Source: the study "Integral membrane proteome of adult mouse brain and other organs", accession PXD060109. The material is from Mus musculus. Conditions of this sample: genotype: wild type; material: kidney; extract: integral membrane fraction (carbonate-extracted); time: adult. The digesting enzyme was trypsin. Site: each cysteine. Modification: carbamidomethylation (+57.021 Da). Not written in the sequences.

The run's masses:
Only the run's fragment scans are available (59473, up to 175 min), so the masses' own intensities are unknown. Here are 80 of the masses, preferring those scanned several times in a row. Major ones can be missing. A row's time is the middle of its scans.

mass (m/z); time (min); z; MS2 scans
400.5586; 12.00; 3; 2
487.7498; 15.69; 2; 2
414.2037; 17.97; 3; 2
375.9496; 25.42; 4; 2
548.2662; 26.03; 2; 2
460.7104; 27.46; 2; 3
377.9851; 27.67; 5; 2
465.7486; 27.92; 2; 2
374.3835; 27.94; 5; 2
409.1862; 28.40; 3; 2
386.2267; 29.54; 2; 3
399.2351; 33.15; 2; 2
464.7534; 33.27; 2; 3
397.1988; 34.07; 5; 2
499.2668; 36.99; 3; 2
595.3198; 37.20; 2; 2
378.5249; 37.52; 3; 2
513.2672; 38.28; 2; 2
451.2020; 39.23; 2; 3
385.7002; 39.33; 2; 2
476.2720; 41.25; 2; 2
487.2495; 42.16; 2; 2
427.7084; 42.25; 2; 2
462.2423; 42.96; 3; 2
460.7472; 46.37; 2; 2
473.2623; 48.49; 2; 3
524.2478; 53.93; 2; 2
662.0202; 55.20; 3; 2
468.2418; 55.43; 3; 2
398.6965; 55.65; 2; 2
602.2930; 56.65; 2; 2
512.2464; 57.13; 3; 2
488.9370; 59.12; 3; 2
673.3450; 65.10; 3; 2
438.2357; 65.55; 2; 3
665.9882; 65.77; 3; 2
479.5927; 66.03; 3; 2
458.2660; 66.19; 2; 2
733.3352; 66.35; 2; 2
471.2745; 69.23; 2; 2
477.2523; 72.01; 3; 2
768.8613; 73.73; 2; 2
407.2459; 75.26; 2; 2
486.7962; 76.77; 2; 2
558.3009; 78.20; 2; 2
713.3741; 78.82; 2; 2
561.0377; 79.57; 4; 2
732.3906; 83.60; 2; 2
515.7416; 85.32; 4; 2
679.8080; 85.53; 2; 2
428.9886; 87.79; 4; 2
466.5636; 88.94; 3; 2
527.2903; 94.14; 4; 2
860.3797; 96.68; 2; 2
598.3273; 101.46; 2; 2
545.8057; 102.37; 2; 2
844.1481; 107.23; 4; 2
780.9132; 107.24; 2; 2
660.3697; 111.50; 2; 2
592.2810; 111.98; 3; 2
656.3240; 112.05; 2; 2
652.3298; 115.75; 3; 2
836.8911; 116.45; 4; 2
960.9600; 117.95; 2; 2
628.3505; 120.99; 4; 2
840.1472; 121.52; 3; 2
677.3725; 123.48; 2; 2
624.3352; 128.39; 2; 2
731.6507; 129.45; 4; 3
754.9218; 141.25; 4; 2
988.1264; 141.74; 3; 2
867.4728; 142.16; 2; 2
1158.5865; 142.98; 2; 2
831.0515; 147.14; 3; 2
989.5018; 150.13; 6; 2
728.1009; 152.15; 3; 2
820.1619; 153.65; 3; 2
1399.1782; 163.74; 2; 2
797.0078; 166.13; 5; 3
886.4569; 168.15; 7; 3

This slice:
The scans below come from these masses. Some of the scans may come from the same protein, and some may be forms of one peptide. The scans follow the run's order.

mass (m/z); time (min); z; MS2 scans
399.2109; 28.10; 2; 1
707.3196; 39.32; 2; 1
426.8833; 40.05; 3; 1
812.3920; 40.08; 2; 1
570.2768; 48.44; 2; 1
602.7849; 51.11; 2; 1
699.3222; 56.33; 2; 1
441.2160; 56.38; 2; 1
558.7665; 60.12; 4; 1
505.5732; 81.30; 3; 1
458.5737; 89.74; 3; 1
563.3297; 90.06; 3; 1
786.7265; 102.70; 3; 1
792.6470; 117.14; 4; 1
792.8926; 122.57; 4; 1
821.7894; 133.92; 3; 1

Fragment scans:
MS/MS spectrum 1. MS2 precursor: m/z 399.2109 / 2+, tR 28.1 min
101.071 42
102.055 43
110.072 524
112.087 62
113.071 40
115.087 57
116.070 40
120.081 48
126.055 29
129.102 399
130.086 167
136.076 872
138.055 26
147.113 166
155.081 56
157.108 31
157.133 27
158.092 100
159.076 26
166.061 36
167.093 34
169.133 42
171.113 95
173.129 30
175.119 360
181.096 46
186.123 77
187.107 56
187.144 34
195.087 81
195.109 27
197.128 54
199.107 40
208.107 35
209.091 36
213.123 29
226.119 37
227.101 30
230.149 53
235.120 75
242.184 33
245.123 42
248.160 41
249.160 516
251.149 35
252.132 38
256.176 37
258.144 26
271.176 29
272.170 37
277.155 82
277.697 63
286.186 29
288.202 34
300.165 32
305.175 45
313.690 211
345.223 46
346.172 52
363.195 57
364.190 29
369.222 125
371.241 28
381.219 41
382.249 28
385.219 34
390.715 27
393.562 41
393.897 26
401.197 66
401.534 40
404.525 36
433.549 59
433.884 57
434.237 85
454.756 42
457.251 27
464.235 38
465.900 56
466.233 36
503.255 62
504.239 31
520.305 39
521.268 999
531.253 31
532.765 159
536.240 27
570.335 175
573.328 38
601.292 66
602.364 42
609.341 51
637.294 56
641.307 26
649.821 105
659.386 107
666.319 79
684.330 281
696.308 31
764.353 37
Fragment assignments: 175.119 y1; 363.195 y3; 434.237 y4; 521.268 y5; 684.330 y6; 277.155 b2; 364.190 b3; 157.108 y1-H2O; 158.092 y1-NH3; 245.123 y2-NH3; 503.255 y5-H2O; 504.239 y5-NH3; 252.132 y5-H2O^2; 666.319 y6-H2O; 346.172 b3-H2O; 249.160 a2; 159.076 SA internal; 112.087 imm R-NH3; 136.076 imm Y
Peptide: LYSATSR
Confidence: 0.99
Runners-up: nothing close
From: N-acetyllactosaminide beta-1,3-N-acetylglucosaminyltransferase 2 (B3GNT2, Q9Z222)

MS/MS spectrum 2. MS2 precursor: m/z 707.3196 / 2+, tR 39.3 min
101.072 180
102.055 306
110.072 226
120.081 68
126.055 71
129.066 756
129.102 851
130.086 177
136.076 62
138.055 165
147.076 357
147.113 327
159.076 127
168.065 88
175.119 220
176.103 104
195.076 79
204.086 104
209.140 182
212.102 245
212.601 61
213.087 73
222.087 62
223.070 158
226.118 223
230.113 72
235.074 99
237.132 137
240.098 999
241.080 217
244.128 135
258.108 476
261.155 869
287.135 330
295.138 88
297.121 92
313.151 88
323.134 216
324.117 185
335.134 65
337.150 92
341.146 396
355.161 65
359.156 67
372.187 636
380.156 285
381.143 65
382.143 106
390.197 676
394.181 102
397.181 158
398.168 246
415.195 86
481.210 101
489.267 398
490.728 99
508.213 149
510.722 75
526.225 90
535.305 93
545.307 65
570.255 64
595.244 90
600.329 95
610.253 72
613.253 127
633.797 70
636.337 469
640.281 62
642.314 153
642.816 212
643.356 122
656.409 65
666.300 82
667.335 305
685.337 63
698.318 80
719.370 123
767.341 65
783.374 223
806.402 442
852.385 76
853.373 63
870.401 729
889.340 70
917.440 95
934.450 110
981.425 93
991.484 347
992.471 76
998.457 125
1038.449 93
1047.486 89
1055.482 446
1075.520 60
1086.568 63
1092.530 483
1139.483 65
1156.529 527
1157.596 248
Fragment assignments: 147.113 y1; 261.155 y2; 390.197 y3; 489.267 y4; 636.337 y5; 783.374 y6; 870.401 y7; 998.457 y8; 1055.482 y9; 1156.529 y10; 258.108 b2; 359.156 b3; 129.102 y1-H2O; 130.086 y1-NH3; 244.128 y2-NH3; 372.187 y3-H2O; 719.370 y6-CH4SO; 806.402 y7-CH4SO; 852.385 y7-H2O; 853.373 y7-NH3; 981.425 y8-NH3; 490.728 y8-H2O^2; 991.484 y9-CH4SO; 1038.449 y9-NH3; 1092.530 y10-CH4SO; 570.255 y10-NH3^2; 633.797 y11-H2O^2; 240.098 b2-H2O; 241.080 b2-NH3; 341.146 b3-H2O; 398.168 b4-H2O; 526.225 b5-H2O; 613.253 b6-H2O; 102.055 a1; 230.113 a2; 698.318 p-H2O^2; 159.076 TG internal; 235.074 SM(ox) internal; 287.135 QTG internal; 382.143 SM(ox)F internal; 394.181 M(ox)FV internal; 415.195 QTGQ internal; 481.210 SM(ox)FV internal; 101.072 imm Q; 120.081 imm F
Peptide: EQTGQSM(ox)FVENK
Confidence: 0.99
Runners-up: nothing close
From: G-protein coupled receptor family C group 5 member C (Gprc5c, Q8K3J9)

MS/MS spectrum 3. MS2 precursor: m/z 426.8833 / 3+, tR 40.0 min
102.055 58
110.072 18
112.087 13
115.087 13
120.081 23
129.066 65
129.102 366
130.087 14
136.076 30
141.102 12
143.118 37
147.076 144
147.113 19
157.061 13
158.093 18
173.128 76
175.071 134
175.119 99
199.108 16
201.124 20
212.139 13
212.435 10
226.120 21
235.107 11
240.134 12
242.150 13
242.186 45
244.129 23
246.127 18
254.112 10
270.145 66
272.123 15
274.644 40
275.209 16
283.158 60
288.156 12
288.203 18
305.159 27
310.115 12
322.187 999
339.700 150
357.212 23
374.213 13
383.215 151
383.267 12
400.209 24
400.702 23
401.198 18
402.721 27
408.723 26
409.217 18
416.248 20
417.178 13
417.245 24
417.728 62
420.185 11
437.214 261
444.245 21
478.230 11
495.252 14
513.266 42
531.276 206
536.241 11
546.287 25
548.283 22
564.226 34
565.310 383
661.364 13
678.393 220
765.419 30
Fragment assignments: nothing assigned
Peptide: unassigned

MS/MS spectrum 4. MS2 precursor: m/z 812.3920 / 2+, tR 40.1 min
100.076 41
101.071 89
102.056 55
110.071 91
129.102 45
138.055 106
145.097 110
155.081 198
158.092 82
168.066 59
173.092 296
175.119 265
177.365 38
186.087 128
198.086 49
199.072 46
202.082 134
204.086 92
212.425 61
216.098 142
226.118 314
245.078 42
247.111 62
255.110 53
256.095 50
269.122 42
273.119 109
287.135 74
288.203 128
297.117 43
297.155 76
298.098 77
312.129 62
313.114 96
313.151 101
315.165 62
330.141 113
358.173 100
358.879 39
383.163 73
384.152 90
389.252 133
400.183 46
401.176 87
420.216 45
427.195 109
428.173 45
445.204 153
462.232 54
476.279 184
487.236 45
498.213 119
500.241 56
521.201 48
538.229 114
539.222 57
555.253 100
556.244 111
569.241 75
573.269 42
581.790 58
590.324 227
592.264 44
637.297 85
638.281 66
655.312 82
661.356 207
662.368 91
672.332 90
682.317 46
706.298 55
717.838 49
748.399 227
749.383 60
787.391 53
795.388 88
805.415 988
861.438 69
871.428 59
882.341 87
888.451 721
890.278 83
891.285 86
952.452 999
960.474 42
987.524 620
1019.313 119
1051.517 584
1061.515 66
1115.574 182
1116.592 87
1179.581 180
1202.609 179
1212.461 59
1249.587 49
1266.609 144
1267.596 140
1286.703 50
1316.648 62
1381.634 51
Fragment assignments: 175.119 y1; 288.203 y2; 389.252 y3; 476.279 y4; 590.324 y5; 661.356 y6; 748.399 y7; 805.415 y8; 952.452 y9; 1051.517 y10; 1179.581 y11; 1266.609 y12; 173.092 b2; 358.173 b4; 445.204 b5; 573.269 b6; 672.332 b7; 158.092 y1-NH3; 888.451 y9-CH4SO; 987.524 y10-CH4SO; 1115.574 y11-CH4SO; 1202.609 y12-CH4SO; 1249.587 y12-NH3; 1316.648 y13-CH4SO; 682.317 y13-NH3^2; 717.838 y14-NH3^2; 155.081 b2-H2O; 226.118 b3-H2O; 427.195 b5-H2O; 428.173 b5-NH3; 555.253 b6-H2O; 556.244 b6-NH3; 655.312 b7-NH3; 145.097 a2; 186.087 AN internal; 198.086 SQ-H2O internal; 202.082 NS internal; 216.098 SQ internal; 247.111 VM(ox) internal; 255.110 ANS-H2O internal; 273.119 ANS internal; 287.135 TAN internal; 297.155 SQV-H2O internal; 312.129 NSQ-H2O internal; 315.165 SQV internal; 330.141 NSQ internal; 401.176 ANSQ internal; 101.071 imm Q
Peptide: ATANSQVM(ox)GSANSTLR
Confidence: 0.99
Runners-up: nothing close
From: G-protein coupled receptor family C group 5 member C (Gprc5c, Q8K3J9)

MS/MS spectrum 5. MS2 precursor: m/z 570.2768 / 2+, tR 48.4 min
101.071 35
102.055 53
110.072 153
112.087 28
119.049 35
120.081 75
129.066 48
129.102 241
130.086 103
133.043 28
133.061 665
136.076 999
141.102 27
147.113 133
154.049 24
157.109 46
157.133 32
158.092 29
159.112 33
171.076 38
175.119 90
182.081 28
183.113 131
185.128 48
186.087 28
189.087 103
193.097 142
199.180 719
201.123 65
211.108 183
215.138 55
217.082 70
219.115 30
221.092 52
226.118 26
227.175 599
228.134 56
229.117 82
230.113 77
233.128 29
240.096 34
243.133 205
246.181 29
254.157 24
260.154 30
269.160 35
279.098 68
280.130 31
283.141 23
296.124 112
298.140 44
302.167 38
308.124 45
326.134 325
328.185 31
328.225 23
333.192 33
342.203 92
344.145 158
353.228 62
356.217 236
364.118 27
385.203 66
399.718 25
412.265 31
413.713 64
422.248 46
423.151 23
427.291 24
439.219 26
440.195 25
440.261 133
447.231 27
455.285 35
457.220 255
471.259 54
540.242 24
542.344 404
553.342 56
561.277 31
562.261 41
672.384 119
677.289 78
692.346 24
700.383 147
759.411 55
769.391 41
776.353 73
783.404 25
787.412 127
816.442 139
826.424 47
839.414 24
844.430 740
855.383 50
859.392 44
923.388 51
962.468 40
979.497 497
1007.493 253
Fragment assignments: 133.061 y1; 296.124 y2; 254.157 b2; 353.228 b3; 440.261 b4; 269.160 b5^2; 700.383 b6; 787.412 b7; 844.430 b8; 1007.493 b9; 279.098 y2-NH3; 423.151 y4-NH3; 422.248 b4-H2O; 260.154 b5-H2O^2; 769.391 b7-H2O; 385.203 b7-H2O^2; 826.424 b8-H2O; 413.713 b8-H2O^2; 412.265 a4; 672.384 a6; 759.411 a7; 979.497 a9; 561.277 p-H2O^2; 308.124 YSG internal; 112.087 imm R-NH3; 136.076 imm Y
Peptide: RPVSPYSGYN
Confidence: 0.99
Runners-up: nothing close
From: G-protein coupled receptor family C group 5 member C (Gprc5c, Q8K3J9)

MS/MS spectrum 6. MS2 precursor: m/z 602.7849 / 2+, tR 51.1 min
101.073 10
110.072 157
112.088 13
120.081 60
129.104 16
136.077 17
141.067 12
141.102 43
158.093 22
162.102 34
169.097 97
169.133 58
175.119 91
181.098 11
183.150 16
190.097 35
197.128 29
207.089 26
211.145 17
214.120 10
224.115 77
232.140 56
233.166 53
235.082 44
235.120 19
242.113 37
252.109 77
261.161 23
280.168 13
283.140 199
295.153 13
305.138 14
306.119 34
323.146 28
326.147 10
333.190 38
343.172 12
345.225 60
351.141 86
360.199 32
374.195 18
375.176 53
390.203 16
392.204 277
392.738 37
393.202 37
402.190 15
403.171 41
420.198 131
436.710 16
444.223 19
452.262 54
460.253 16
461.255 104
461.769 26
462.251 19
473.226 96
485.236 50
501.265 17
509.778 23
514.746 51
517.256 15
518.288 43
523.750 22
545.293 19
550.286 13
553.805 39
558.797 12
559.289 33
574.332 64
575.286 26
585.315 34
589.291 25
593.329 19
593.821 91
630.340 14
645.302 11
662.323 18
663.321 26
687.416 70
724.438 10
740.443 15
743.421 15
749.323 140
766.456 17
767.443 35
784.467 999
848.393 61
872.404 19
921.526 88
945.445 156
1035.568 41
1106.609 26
Fragment assignments: nothing assigned
Peptide: unassigned

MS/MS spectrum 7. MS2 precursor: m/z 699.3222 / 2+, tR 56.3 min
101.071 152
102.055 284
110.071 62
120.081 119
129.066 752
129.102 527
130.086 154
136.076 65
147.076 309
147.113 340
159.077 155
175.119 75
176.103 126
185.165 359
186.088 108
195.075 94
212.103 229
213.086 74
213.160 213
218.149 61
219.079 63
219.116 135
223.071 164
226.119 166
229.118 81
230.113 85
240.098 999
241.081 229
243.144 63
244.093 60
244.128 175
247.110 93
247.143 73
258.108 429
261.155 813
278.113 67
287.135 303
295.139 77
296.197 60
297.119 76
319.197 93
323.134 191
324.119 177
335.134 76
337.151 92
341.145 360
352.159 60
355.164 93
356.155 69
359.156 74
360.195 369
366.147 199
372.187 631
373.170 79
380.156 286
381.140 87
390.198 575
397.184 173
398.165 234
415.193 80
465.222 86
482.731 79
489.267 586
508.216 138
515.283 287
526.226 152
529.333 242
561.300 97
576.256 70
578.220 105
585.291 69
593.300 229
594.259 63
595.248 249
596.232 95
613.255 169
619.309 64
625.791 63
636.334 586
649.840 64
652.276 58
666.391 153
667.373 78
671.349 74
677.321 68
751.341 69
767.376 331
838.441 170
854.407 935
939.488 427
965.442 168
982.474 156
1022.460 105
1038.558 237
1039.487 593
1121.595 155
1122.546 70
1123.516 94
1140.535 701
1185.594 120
Compared with scan 2, this peptide measures about 15.99 Da lighter. Recurring here: scan 2's b2, b3, y1, y2, y3, y4 and y5. Moved by the same mass: that scan's y6 to 767.376, y7 to 854.407, y8 to 982.474, y9 to 1039.487, y10 to 1140.535.
Fragment assignments: 147.113 y1; 261.155 y2; 390.198 y3; 489.267 y4; 636.334 y5; 767.376 y6; 854.407 y7; 982.474 y8; 1039.487 y9; 1140.535 y10; 258.108 b2; 359.156 b3; 129.102 y1-H2O; 130.086 y1-NH3; 243.144 y2-H2O; 244.128 y2-NH3; 372.187 y3-H2O; 373.170 y3-NH3; 619.309 y5-NH3; 965.442 y8-NH3; 482.731 y8-H2O^2; 1022.460 y9-NH3; 1123.516 y10-NH3; 625.791 y11-H2O^2; 240.098 b2-H2O; 241.081 b2-NH3; 341.145 b3-H2O; 398.165 b4-H2O; 526.226 b5-H2O; 613.255 b6-H2O; 102.055 a1; 230.113 a2; 159.077 TG internal; 186.088 GQ internal; 219.079 SM internal; 229.118 VE internal; 244.093 EN internal; 247.143 FV internal; 287.135 QTG internal; 366.147 SMF internal; 415.193 QTGQ internal; 101.071 imm Q; 120.081 imm F
Peptide: EQTGQSMFVENK
Confidence: 0.99
Runners-up: nothing close
From: G-protein coupled receptor family C group 5 member C (Gprc5c, Q8K3J9)
Likely co-fragmented peptide: VIM(ox)VTGDHPITAK, 2+, precursor 699.38. Ions: 213.160 b2; 218.149 y2; 319.197 y3; 360.195 b3; 529.333 y5; 666.391 y6; 838.441 y8; 939.488 y9; 1038.558 y10; 1185.594 y11

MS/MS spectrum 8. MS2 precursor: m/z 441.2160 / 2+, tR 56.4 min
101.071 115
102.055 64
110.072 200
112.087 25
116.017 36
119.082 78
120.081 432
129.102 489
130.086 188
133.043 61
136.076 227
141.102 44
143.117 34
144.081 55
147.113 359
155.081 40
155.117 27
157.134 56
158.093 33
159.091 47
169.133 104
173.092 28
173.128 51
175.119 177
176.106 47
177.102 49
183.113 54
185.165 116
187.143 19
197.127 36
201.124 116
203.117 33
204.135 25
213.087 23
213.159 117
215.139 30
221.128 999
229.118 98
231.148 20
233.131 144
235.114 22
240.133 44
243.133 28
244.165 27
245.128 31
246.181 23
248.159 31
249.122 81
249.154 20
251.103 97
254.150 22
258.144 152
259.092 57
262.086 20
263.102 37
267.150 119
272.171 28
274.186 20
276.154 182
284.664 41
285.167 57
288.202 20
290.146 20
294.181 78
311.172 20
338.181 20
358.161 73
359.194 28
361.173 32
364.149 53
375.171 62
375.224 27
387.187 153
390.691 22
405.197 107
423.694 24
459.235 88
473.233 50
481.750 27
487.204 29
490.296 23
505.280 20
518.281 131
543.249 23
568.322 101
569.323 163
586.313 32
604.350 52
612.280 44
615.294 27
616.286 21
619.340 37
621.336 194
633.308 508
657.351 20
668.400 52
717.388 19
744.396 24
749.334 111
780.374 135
Fragment assignments: 147.113 y1; 276.154 y2; 405.197 y3; 518.281 y4; 633.308 y5; 780.374 y6; 390.691 y6^2; 249.122 b2; 364.149 b3; 129.102 y1-H2O; 130.086 y1-NH3; 258.144 y2-H2O; 387.187 y3-H2O; 615.294 y5-H2O; 616.286 y5-NH3; 221.128 a2; 201.124 DI-CO internal; 215.139 IE-CO internal; 229.118 DI internal; 243.133 IE internal; 259.092 EE internal; 263.102 FD internal; 358.161 DIE internal; 487.204 DIEE internal; 102.055 imm E; 120.081 imm F
Peptide: TFDIEEK
Confidence: 0.95
Runners-up: nothing close
From: N-acetyllactosaminide beta-1,3-N-acetylglucosaminyltransferase 2 (B3GNT2, Q9Z222) (or a close relative)

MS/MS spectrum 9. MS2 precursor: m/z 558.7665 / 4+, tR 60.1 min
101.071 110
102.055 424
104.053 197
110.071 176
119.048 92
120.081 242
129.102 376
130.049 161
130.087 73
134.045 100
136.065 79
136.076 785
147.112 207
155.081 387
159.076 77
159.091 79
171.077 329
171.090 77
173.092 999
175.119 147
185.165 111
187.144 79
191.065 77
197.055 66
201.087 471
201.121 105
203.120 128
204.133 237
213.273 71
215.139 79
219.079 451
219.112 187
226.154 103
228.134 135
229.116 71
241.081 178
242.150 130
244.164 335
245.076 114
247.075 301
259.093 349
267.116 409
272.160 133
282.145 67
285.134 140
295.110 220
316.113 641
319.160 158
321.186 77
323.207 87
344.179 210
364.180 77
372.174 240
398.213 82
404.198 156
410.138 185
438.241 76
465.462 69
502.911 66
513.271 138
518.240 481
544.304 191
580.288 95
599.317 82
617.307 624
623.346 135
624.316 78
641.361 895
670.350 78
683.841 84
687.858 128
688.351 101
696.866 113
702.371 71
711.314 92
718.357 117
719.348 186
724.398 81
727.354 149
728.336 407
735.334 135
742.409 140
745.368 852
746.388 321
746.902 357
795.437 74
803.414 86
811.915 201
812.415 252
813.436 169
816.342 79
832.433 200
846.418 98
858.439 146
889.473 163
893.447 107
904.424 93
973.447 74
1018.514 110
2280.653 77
Fragment assignments: 147.112 y1; 204.133 y2; 319.160 y3; 544.304 y5; 641.361 y6; 321.186 y6^2; 742.409 y7; 813.436 y8; 696.866 y13^2; 746.388 y14^2; 811.915 y15^2; 893.447 y16^2; 201.087 b2; 316.113 b3; 129.102 y1-H2O; 130.087 y1-NH3; 623.346 y6-H2O; 724.398 y7-H2O; 795.437 y8-H2O; 624.316 y12-NH3^2; 687.858 y13-H2O^2; 688.351 y13-NH3^2; 803.414 y15-NH3^2; 173.092 a2; 272.160 VAT internal; 323.207 PPK internal; 410.138 DMY internal; 101.071 imm Q; 102.055 imm E; 104.053 imm M; 110.071 imm H; 136.076 imm Y; 812.415 y15^2 13C
Peptide: AEDMYMVQSHQVATPPKDGK
Confidence: 0.99
Runners-up: nothing close
From: G-protein coupled receptor family C group 5 member C (Gprc5c, Q8K3J9)

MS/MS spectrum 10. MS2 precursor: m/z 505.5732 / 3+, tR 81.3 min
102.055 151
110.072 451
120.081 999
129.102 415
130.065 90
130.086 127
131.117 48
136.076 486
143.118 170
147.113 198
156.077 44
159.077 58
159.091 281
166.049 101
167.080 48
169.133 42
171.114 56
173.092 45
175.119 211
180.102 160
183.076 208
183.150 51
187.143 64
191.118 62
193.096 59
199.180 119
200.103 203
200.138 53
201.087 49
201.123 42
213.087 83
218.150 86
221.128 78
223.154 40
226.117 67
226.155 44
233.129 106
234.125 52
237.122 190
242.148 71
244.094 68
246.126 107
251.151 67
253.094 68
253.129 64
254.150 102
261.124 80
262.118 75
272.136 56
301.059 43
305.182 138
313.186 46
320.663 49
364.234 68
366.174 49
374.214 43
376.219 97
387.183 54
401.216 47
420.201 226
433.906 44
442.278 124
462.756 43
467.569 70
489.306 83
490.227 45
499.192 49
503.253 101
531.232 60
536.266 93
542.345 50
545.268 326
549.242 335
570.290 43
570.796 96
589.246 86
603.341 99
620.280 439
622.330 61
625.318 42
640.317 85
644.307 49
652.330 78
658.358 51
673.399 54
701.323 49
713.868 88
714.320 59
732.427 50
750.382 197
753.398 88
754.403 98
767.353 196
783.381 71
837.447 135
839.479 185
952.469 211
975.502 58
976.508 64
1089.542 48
Fragment assignments: nothing assigned
Peptide: unidentified

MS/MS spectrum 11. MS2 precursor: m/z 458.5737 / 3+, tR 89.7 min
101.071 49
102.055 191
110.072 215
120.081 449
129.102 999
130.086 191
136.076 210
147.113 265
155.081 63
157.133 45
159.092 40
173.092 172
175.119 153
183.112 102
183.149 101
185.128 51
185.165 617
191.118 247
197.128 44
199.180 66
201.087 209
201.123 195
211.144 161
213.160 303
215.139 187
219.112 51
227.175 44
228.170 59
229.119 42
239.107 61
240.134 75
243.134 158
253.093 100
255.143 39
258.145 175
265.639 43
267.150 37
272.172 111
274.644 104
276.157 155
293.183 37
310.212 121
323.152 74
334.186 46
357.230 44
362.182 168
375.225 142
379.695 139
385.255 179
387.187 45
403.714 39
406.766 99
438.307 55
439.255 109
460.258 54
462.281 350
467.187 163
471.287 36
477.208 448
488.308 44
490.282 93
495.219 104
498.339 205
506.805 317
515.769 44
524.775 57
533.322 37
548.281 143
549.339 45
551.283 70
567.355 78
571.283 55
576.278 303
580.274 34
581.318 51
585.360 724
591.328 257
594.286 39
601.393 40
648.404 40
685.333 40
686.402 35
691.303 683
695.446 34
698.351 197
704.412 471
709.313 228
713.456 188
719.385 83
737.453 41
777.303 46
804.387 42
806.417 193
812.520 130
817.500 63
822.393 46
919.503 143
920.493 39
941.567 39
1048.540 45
Fragment assignments: 175.119 y1; 272.172 y2; 385.255 y3; 498.339 y4; 155.081 b2; 777.303 b8; 255.143 y2-NH3; 102.055 imm E; 136.076 imm Y
Peptide: GPSEGAYDVILPR
Confidence: 0.90
Runners-up: nothing close
From: G-protein coupled receptor family C group 5 member C (Gprc5c, Q8K3J9)
Likely co-fragmented peptide: ELHDVDLAEVKPLVEK, 4+, precursor 459.25. Ions: 147.113 y1; 243.134 b2; 276.157 y2; 375.225 y3; 488.308 y4; 495.219 b4; 585.360 y5; 594.286 b5; 709.313 b6; 713.456 y6; 812.520 y7; 822.393 b7; 941.567 y8

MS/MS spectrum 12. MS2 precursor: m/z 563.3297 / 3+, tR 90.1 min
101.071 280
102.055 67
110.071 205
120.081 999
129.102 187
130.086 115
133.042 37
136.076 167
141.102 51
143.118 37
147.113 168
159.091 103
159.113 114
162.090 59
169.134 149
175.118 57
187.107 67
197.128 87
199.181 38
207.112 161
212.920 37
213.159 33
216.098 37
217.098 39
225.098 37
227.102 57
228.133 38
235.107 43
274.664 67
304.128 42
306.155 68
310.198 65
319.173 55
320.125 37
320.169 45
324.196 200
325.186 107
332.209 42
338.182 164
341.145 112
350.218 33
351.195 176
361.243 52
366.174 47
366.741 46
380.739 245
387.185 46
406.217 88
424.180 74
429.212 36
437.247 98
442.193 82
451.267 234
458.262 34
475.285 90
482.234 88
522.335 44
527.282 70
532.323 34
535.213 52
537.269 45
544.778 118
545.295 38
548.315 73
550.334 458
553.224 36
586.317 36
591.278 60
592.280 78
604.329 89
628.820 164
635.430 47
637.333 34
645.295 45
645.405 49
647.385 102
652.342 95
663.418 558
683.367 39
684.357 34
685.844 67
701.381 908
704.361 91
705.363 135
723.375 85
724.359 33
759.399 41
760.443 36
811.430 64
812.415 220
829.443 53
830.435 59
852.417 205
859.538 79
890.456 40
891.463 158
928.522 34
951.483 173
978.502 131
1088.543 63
Fragment assignments: 147.113 y1; 361.243 y3; 475.285 y4; 604.329 y5; 701.381 y6; 351.195 y6^2; 829.443 y7; 338.182 b3; 451.267 b4; 550.334 b5; 663.418 b6; 332.209 b6^2; 380.739 b7^2; 859.538 b8; 129.102 y1-H2O; 130.086 y1-NH3; 458.262 y4-NH3; 586.317 y5-H2O; 683.367 y6-H2O; 684.357 y6-NH3; 811.430 y7-H2O; 812.415 y7-NH3; 406.217 y7-H2O^2; 320.169 b3-H2O; 532.323 b5-H2O; 645.405 b6-H2O; 522.335 a5; 325.186 PVQ internal; 341.145 PEN internal; 350.218 HLV internal; 437.247 SHLV internal; 442.193 PENT internal; 101.071 imm Q; 102.055 imm E; 110.071 imm H
Peptide: ISHLVLPVQPENTLK
Confidence: 0.99
Runners-up: nothing close
From: Torsin-1A-interacting protein 1 (Tor1aip1, Q921T2)
Likely co-fragmented peptide: DGFNPAHVEAGLYGSR, 3+, precursor 563.94. Ions: 175.118 y1; 319.173 y3; 320.125 b3; 482.234 y4; 652.342 y6; 723.375 y7; 852.417 y8; 951.483 y9; 1088.543 y10

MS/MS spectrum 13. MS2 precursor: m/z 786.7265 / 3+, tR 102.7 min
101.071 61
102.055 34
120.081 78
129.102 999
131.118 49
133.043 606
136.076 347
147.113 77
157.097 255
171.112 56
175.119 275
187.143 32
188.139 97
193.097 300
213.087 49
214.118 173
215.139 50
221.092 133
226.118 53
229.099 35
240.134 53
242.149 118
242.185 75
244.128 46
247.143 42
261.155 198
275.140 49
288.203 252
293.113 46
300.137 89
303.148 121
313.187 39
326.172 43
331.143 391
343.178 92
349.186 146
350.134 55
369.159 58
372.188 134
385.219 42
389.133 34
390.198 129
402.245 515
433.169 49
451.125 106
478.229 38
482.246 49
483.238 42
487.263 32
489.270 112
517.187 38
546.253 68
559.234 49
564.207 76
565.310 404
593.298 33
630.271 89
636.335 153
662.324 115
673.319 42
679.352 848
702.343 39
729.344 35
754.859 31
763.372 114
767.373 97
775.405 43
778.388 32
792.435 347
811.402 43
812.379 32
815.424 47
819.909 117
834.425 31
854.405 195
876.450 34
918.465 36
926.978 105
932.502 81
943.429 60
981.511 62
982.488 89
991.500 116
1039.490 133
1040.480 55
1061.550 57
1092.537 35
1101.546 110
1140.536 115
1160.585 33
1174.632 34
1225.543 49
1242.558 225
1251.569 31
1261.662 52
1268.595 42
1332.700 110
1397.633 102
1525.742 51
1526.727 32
Compared with scan 7, this peptide measures about 960.53 Da heavier. Recurring here: that scan's y2, y3, y4, y5, y6, y7, y9 and y10.
Fragment assignments: 147.113 y1; 261.155 y2; 390.198 y3; 489.270 y4; 636.335 y5; 767.373 y6; 854.405 y7; 1039.490 y9; 1140.536 y10; 1268.595 y11; 1397.633 y12; 1525.742 y13; 763.372 y13^2; 819.909 y14^2; 876.450 y15^2; 926.978 y16^2; 991.500 y17^2; 1101.546 y19^2; 157.097 b2; 214.118 b3; 244.128 y2-NH3; 372.188 y3-H2O; 1251.569 y11-NH3; 754.859 y13-NH3^2; 811.402 y14-NH3^2; 918.465 y16-NH3^2; 982.488 y17-H2O^2; 1092.537 y19-H2O^2; 702.343 b7-H2O; 815.424 b8-H2O; 129.102 a2; 350.134 GYE internal; 101.071 imm Q; 102.055 imm E; 120.081 imm F; 136.076 imm Y
Peptide: GVGYETILKEQTGQSMFVENK
Confidence: 0.99
Runners-up: nothing close
From: G-protein coupled receptor family C group 5 member C (Gprc5c, Q8K3J9)

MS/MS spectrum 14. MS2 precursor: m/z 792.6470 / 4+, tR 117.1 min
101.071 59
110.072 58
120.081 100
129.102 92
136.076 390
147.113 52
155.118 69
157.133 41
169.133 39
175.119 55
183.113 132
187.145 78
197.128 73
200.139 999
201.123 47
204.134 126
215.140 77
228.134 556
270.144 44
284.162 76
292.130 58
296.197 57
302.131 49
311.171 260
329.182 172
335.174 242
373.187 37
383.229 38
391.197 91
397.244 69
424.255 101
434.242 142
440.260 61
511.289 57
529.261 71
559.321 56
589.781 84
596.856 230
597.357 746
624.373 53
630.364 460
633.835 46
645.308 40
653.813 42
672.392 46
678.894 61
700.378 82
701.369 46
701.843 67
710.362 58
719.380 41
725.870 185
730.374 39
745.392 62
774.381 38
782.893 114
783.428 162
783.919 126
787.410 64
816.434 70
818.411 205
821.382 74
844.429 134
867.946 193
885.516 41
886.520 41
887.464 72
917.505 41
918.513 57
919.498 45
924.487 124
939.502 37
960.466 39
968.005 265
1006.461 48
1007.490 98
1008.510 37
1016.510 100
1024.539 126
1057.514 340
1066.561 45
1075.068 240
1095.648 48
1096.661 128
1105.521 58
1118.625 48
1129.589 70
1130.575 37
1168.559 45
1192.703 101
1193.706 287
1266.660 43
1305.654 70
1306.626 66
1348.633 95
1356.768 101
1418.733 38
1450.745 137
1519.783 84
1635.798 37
Relative to scan 5, this peptide measures about 2028.02 Da heavier. Shared peaks include scan 5's b4, b6, b7, b8 and b9.
Fragment assignments: 147.113 y1; 730.374 y6; 960.466 y8; 1057.514 y9; 529.261 y9^2; 1348.633 y11; 1635.798 y14; 818.411 y14^2; 440.260 b4; 700.378 b6; 787.410 b7; 844.429 b8; 1007.490 b9; 589.781 b11^2; 1306.626 b12; 653.813 b12^2; 710.362 b13^2; 129.102 y1-H2O; 1168.559 y10-NH3; 645.308 b12-NH3^2; 701.843 b13-NH3^2; 101.071 imm Q; 110.072 imm H; 136.076 imm Y
Peptide: RPVSPYSGYNGQLLTSVYQPTEMALMHK
Confidence: 0.99
Runners-up: nothing close
From: G-protein coupled receptor family C group 5 member C (Gprc5c, Q8K3J9)
Likely co-fragmented peptide: NITLSLVANPSHLEAADPVVMGK, 3+, precursor 792.76. Ions: 204.134 y2; 228.134 b2; 329.182 b3; 335.174 y3; 434.242 y4; 630.364 y6; 745.392 y7; 816.434 y8; 887.464 y9; 1016.510 y10; 1129.589 y11; 1450.745 y14

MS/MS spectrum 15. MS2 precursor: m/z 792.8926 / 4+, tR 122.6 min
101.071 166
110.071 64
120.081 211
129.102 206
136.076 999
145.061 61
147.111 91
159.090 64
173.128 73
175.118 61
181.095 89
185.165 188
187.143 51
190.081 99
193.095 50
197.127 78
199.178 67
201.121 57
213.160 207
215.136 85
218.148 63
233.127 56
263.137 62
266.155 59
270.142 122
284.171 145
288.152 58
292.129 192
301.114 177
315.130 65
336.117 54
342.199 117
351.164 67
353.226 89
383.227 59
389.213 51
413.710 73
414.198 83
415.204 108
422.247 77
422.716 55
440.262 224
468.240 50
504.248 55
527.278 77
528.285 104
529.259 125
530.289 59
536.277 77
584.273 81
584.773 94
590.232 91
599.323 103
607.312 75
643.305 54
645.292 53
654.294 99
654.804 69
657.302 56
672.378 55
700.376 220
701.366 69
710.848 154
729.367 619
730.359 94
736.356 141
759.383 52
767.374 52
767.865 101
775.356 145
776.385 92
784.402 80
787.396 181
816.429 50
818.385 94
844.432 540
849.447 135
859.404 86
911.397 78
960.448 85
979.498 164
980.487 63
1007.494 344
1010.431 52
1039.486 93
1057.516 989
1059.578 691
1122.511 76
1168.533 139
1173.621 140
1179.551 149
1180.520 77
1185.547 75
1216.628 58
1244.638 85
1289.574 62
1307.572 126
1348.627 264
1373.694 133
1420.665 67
Relative to scan 14, this peptide measures about 0.98 Da heavier. Recurring here: that scan's b8, b9, y1, y6, y8, y9, y9^2 and y11. Shifted by that mass, divided by the ion's charge: scan 14's b12^2 to 654.294, b13^2 to 710.848.
Fragment assignments: 147.111 y1; 284.171 y2; 415.204 y3; 528.285 y4; 599.323 y5; 730.359 y6; 859.404 y7; 960.448 y8; 1057.516 y9; 529.259 y9^2; 1185.547 y10; 1348.627 y11; 767.865 y13^2; 818.385 y14^2; 353.226 b3; 440.262 b4; 700.376 b6; 787.396 b7; 844.432 b8; 422.716 b8^2; 1007.494 b9; 504.248 b9^2; 1122.511 b10; 1179.551 b11; 1307.572 b12; 654.294 b12^2; 1420.665 b13; 710.848 b13^2; 767.374 b14^2; 129.102 y1-H2O; 1039.486 y9-H2O; 1168.533 y10-NH3; 584.273 y10-H2O^2; 584.773 y10-NH3^2; 422.247 b4-H2O; 413.710 b8-H2O^2; 414.198 b8-NH3^2; 1289.574 b12-H2O; 645.292 b12-H2O^2; 672.378 a6; 816.429 a8; 145.061 SG internal; 187.143 LT-CO internal; 197.127 PV internal; 215.136 LT internal; 263.137 VY internal; 270.142 TSV-H2O internal; 288.152 TSV internal; 292.129 YQ internal; 301.114 N(deam)GQ internal; 336.117 GYN(deam) internal; 643.305 PTEMAL internal; 101.071 imm Q; 110.071 imm H; 136.076 imm Y
Peptide: RPVSPYSGYN(deam)GQLLTSVYQPTEMALMHK
Confidence: 0.98
Runners-up: nothing close
From: G-protein coupled receptor family C group 5 member C (Gprc5c, Q8K3J9)

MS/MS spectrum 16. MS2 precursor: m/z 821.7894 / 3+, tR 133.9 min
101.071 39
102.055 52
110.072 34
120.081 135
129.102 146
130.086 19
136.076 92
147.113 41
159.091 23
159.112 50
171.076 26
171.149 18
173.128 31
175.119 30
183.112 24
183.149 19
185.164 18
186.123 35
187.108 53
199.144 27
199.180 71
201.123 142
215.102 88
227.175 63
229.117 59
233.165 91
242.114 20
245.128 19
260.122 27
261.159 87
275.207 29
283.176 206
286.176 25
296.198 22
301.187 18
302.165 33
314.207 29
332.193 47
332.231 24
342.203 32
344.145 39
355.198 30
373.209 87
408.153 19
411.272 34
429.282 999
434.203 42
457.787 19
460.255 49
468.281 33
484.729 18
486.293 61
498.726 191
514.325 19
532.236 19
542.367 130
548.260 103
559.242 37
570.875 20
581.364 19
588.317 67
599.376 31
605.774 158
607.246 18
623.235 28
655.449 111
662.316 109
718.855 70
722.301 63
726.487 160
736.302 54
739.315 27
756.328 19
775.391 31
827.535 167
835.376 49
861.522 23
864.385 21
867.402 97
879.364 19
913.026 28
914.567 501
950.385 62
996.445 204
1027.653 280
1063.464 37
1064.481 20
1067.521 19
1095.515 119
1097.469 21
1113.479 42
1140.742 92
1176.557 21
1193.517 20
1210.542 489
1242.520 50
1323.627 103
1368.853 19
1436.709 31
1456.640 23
Fragment assignments: nothing assigned
Peptide: unknown

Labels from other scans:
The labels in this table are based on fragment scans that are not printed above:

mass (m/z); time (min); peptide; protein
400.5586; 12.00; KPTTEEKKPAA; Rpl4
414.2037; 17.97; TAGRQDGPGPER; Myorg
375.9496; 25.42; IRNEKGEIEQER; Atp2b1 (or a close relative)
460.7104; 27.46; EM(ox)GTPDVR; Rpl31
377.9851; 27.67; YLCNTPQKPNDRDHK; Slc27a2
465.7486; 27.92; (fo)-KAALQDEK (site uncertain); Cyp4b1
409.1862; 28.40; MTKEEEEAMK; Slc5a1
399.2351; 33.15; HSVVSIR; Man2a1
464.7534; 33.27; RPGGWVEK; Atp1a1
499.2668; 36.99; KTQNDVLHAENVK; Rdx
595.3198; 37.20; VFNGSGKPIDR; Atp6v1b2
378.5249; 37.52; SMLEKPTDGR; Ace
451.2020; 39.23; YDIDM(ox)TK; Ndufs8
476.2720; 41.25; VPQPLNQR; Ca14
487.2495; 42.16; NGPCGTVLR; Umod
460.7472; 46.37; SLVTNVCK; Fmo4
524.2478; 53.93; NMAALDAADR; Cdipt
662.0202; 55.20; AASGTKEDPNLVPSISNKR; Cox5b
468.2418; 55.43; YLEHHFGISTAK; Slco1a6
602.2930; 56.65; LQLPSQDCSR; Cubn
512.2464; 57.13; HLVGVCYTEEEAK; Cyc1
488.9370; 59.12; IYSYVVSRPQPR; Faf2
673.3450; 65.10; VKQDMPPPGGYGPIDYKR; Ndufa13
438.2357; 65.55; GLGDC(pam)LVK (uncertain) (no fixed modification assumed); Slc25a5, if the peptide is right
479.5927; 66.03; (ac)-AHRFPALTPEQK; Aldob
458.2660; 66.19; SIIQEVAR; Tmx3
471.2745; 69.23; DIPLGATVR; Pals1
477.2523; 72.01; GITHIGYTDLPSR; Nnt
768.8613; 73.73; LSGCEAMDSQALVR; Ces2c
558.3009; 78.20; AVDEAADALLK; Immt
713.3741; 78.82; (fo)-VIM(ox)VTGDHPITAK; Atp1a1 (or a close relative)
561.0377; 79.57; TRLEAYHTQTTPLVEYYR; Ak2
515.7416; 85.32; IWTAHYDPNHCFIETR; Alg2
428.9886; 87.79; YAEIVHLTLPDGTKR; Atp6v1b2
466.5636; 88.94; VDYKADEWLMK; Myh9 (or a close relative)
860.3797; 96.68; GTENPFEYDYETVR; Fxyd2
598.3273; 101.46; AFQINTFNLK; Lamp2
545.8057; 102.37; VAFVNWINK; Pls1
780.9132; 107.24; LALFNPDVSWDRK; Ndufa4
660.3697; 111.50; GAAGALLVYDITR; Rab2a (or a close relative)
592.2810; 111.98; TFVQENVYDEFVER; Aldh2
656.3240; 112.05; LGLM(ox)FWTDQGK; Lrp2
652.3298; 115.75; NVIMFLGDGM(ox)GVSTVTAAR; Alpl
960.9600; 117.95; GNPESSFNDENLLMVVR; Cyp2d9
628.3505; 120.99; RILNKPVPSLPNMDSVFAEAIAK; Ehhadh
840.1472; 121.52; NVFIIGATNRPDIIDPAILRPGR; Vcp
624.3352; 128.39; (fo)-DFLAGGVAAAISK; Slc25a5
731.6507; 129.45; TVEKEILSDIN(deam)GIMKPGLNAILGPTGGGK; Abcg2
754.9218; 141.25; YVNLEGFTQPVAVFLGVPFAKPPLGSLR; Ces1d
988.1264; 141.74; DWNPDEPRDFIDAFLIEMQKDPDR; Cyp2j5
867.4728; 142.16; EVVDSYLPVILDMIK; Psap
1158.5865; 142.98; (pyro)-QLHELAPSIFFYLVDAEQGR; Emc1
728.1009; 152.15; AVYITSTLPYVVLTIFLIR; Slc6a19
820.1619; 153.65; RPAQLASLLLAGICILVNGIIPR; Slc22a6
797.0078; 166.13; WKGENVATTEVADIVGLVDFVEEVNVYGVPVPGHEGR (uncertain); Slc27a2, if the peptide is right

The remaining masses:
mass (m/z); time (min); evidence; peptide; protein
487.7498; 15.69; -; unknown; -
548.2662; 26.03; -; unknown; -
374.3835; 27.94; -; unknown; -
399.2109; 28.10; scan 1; LYSATSR; B3GNT2
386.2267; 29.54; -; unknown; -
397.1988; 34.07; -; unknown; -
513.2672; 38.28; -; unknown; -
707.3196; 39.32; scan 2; EQTGQSM(ox)FVENK; Gprc5c
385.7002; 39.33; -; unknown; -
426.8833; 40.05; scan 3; unknown; -
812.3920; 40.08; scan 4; ATANSQVM(ox)GSANSTLR; Gprc5c
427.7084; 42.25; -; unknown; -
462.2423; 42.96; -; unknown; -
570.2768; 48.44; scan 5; RPVSPYSGYN; Gprc5c
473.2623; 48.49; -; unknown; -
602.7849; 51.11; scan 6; unknown; -
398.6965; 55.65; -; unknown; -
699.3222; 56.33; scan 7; EQTGQSMFVENK; Gprc5c
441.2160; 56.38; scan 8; TFDIEEK; B3GNT2 (or a close relative)
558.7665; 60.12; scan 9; AEDMYMVQSHQVATPPKDGK; Gprc5c
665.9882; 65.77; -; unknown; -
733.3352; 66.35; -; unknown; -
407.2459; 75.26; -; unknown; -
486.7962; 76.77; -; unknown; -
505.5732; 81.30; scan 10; unknown; -
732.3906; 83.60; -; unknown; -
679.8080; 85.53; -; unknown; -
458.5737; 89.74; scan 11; GPSEGAYDVILPR; Gprc5c
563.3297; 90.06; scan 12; ISHLVLPVQPENTLK; Tor1aip1
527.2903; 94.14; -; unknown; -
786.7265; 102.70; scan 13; GVGYETILKEQTGQSMFVENK; Gprc5c
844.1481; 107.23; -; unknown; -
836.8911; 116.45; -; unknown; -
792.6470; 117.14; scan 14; RPVSPYSGYNGQLLTSVYQPTEMALMHK; Gprc5c
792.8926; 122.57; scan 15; RPVSPYSGYN(deam)GQLLTSVYQPTEMALMHK; Gprc5c
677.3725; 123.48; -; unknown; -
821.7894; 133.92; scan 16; unknown; -
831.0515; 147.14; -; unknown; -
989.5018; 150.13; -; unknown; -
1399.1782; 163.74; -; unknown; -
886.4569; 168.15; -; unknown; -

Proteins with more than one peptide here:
- Scans 1 and 8: 2 peptides of N-acetyllactosaminide beta-1,3-N-acetylglucosaminyltransferase 2 (B3GNT2, Q9Z222). These scans cover residues 319-325 and 355-361 of its 397 residues. 1 of the peptides could also come from a close relative.
- Scans 2, 4, 5, 7, 9, 11, 13, 14 and 15: 7 peptides of G-protein coupled receptor family C group 5 member C (Gprc5c, Q8K3J9). These scans cover residues 320-340 and 352-428 of its 440 residues.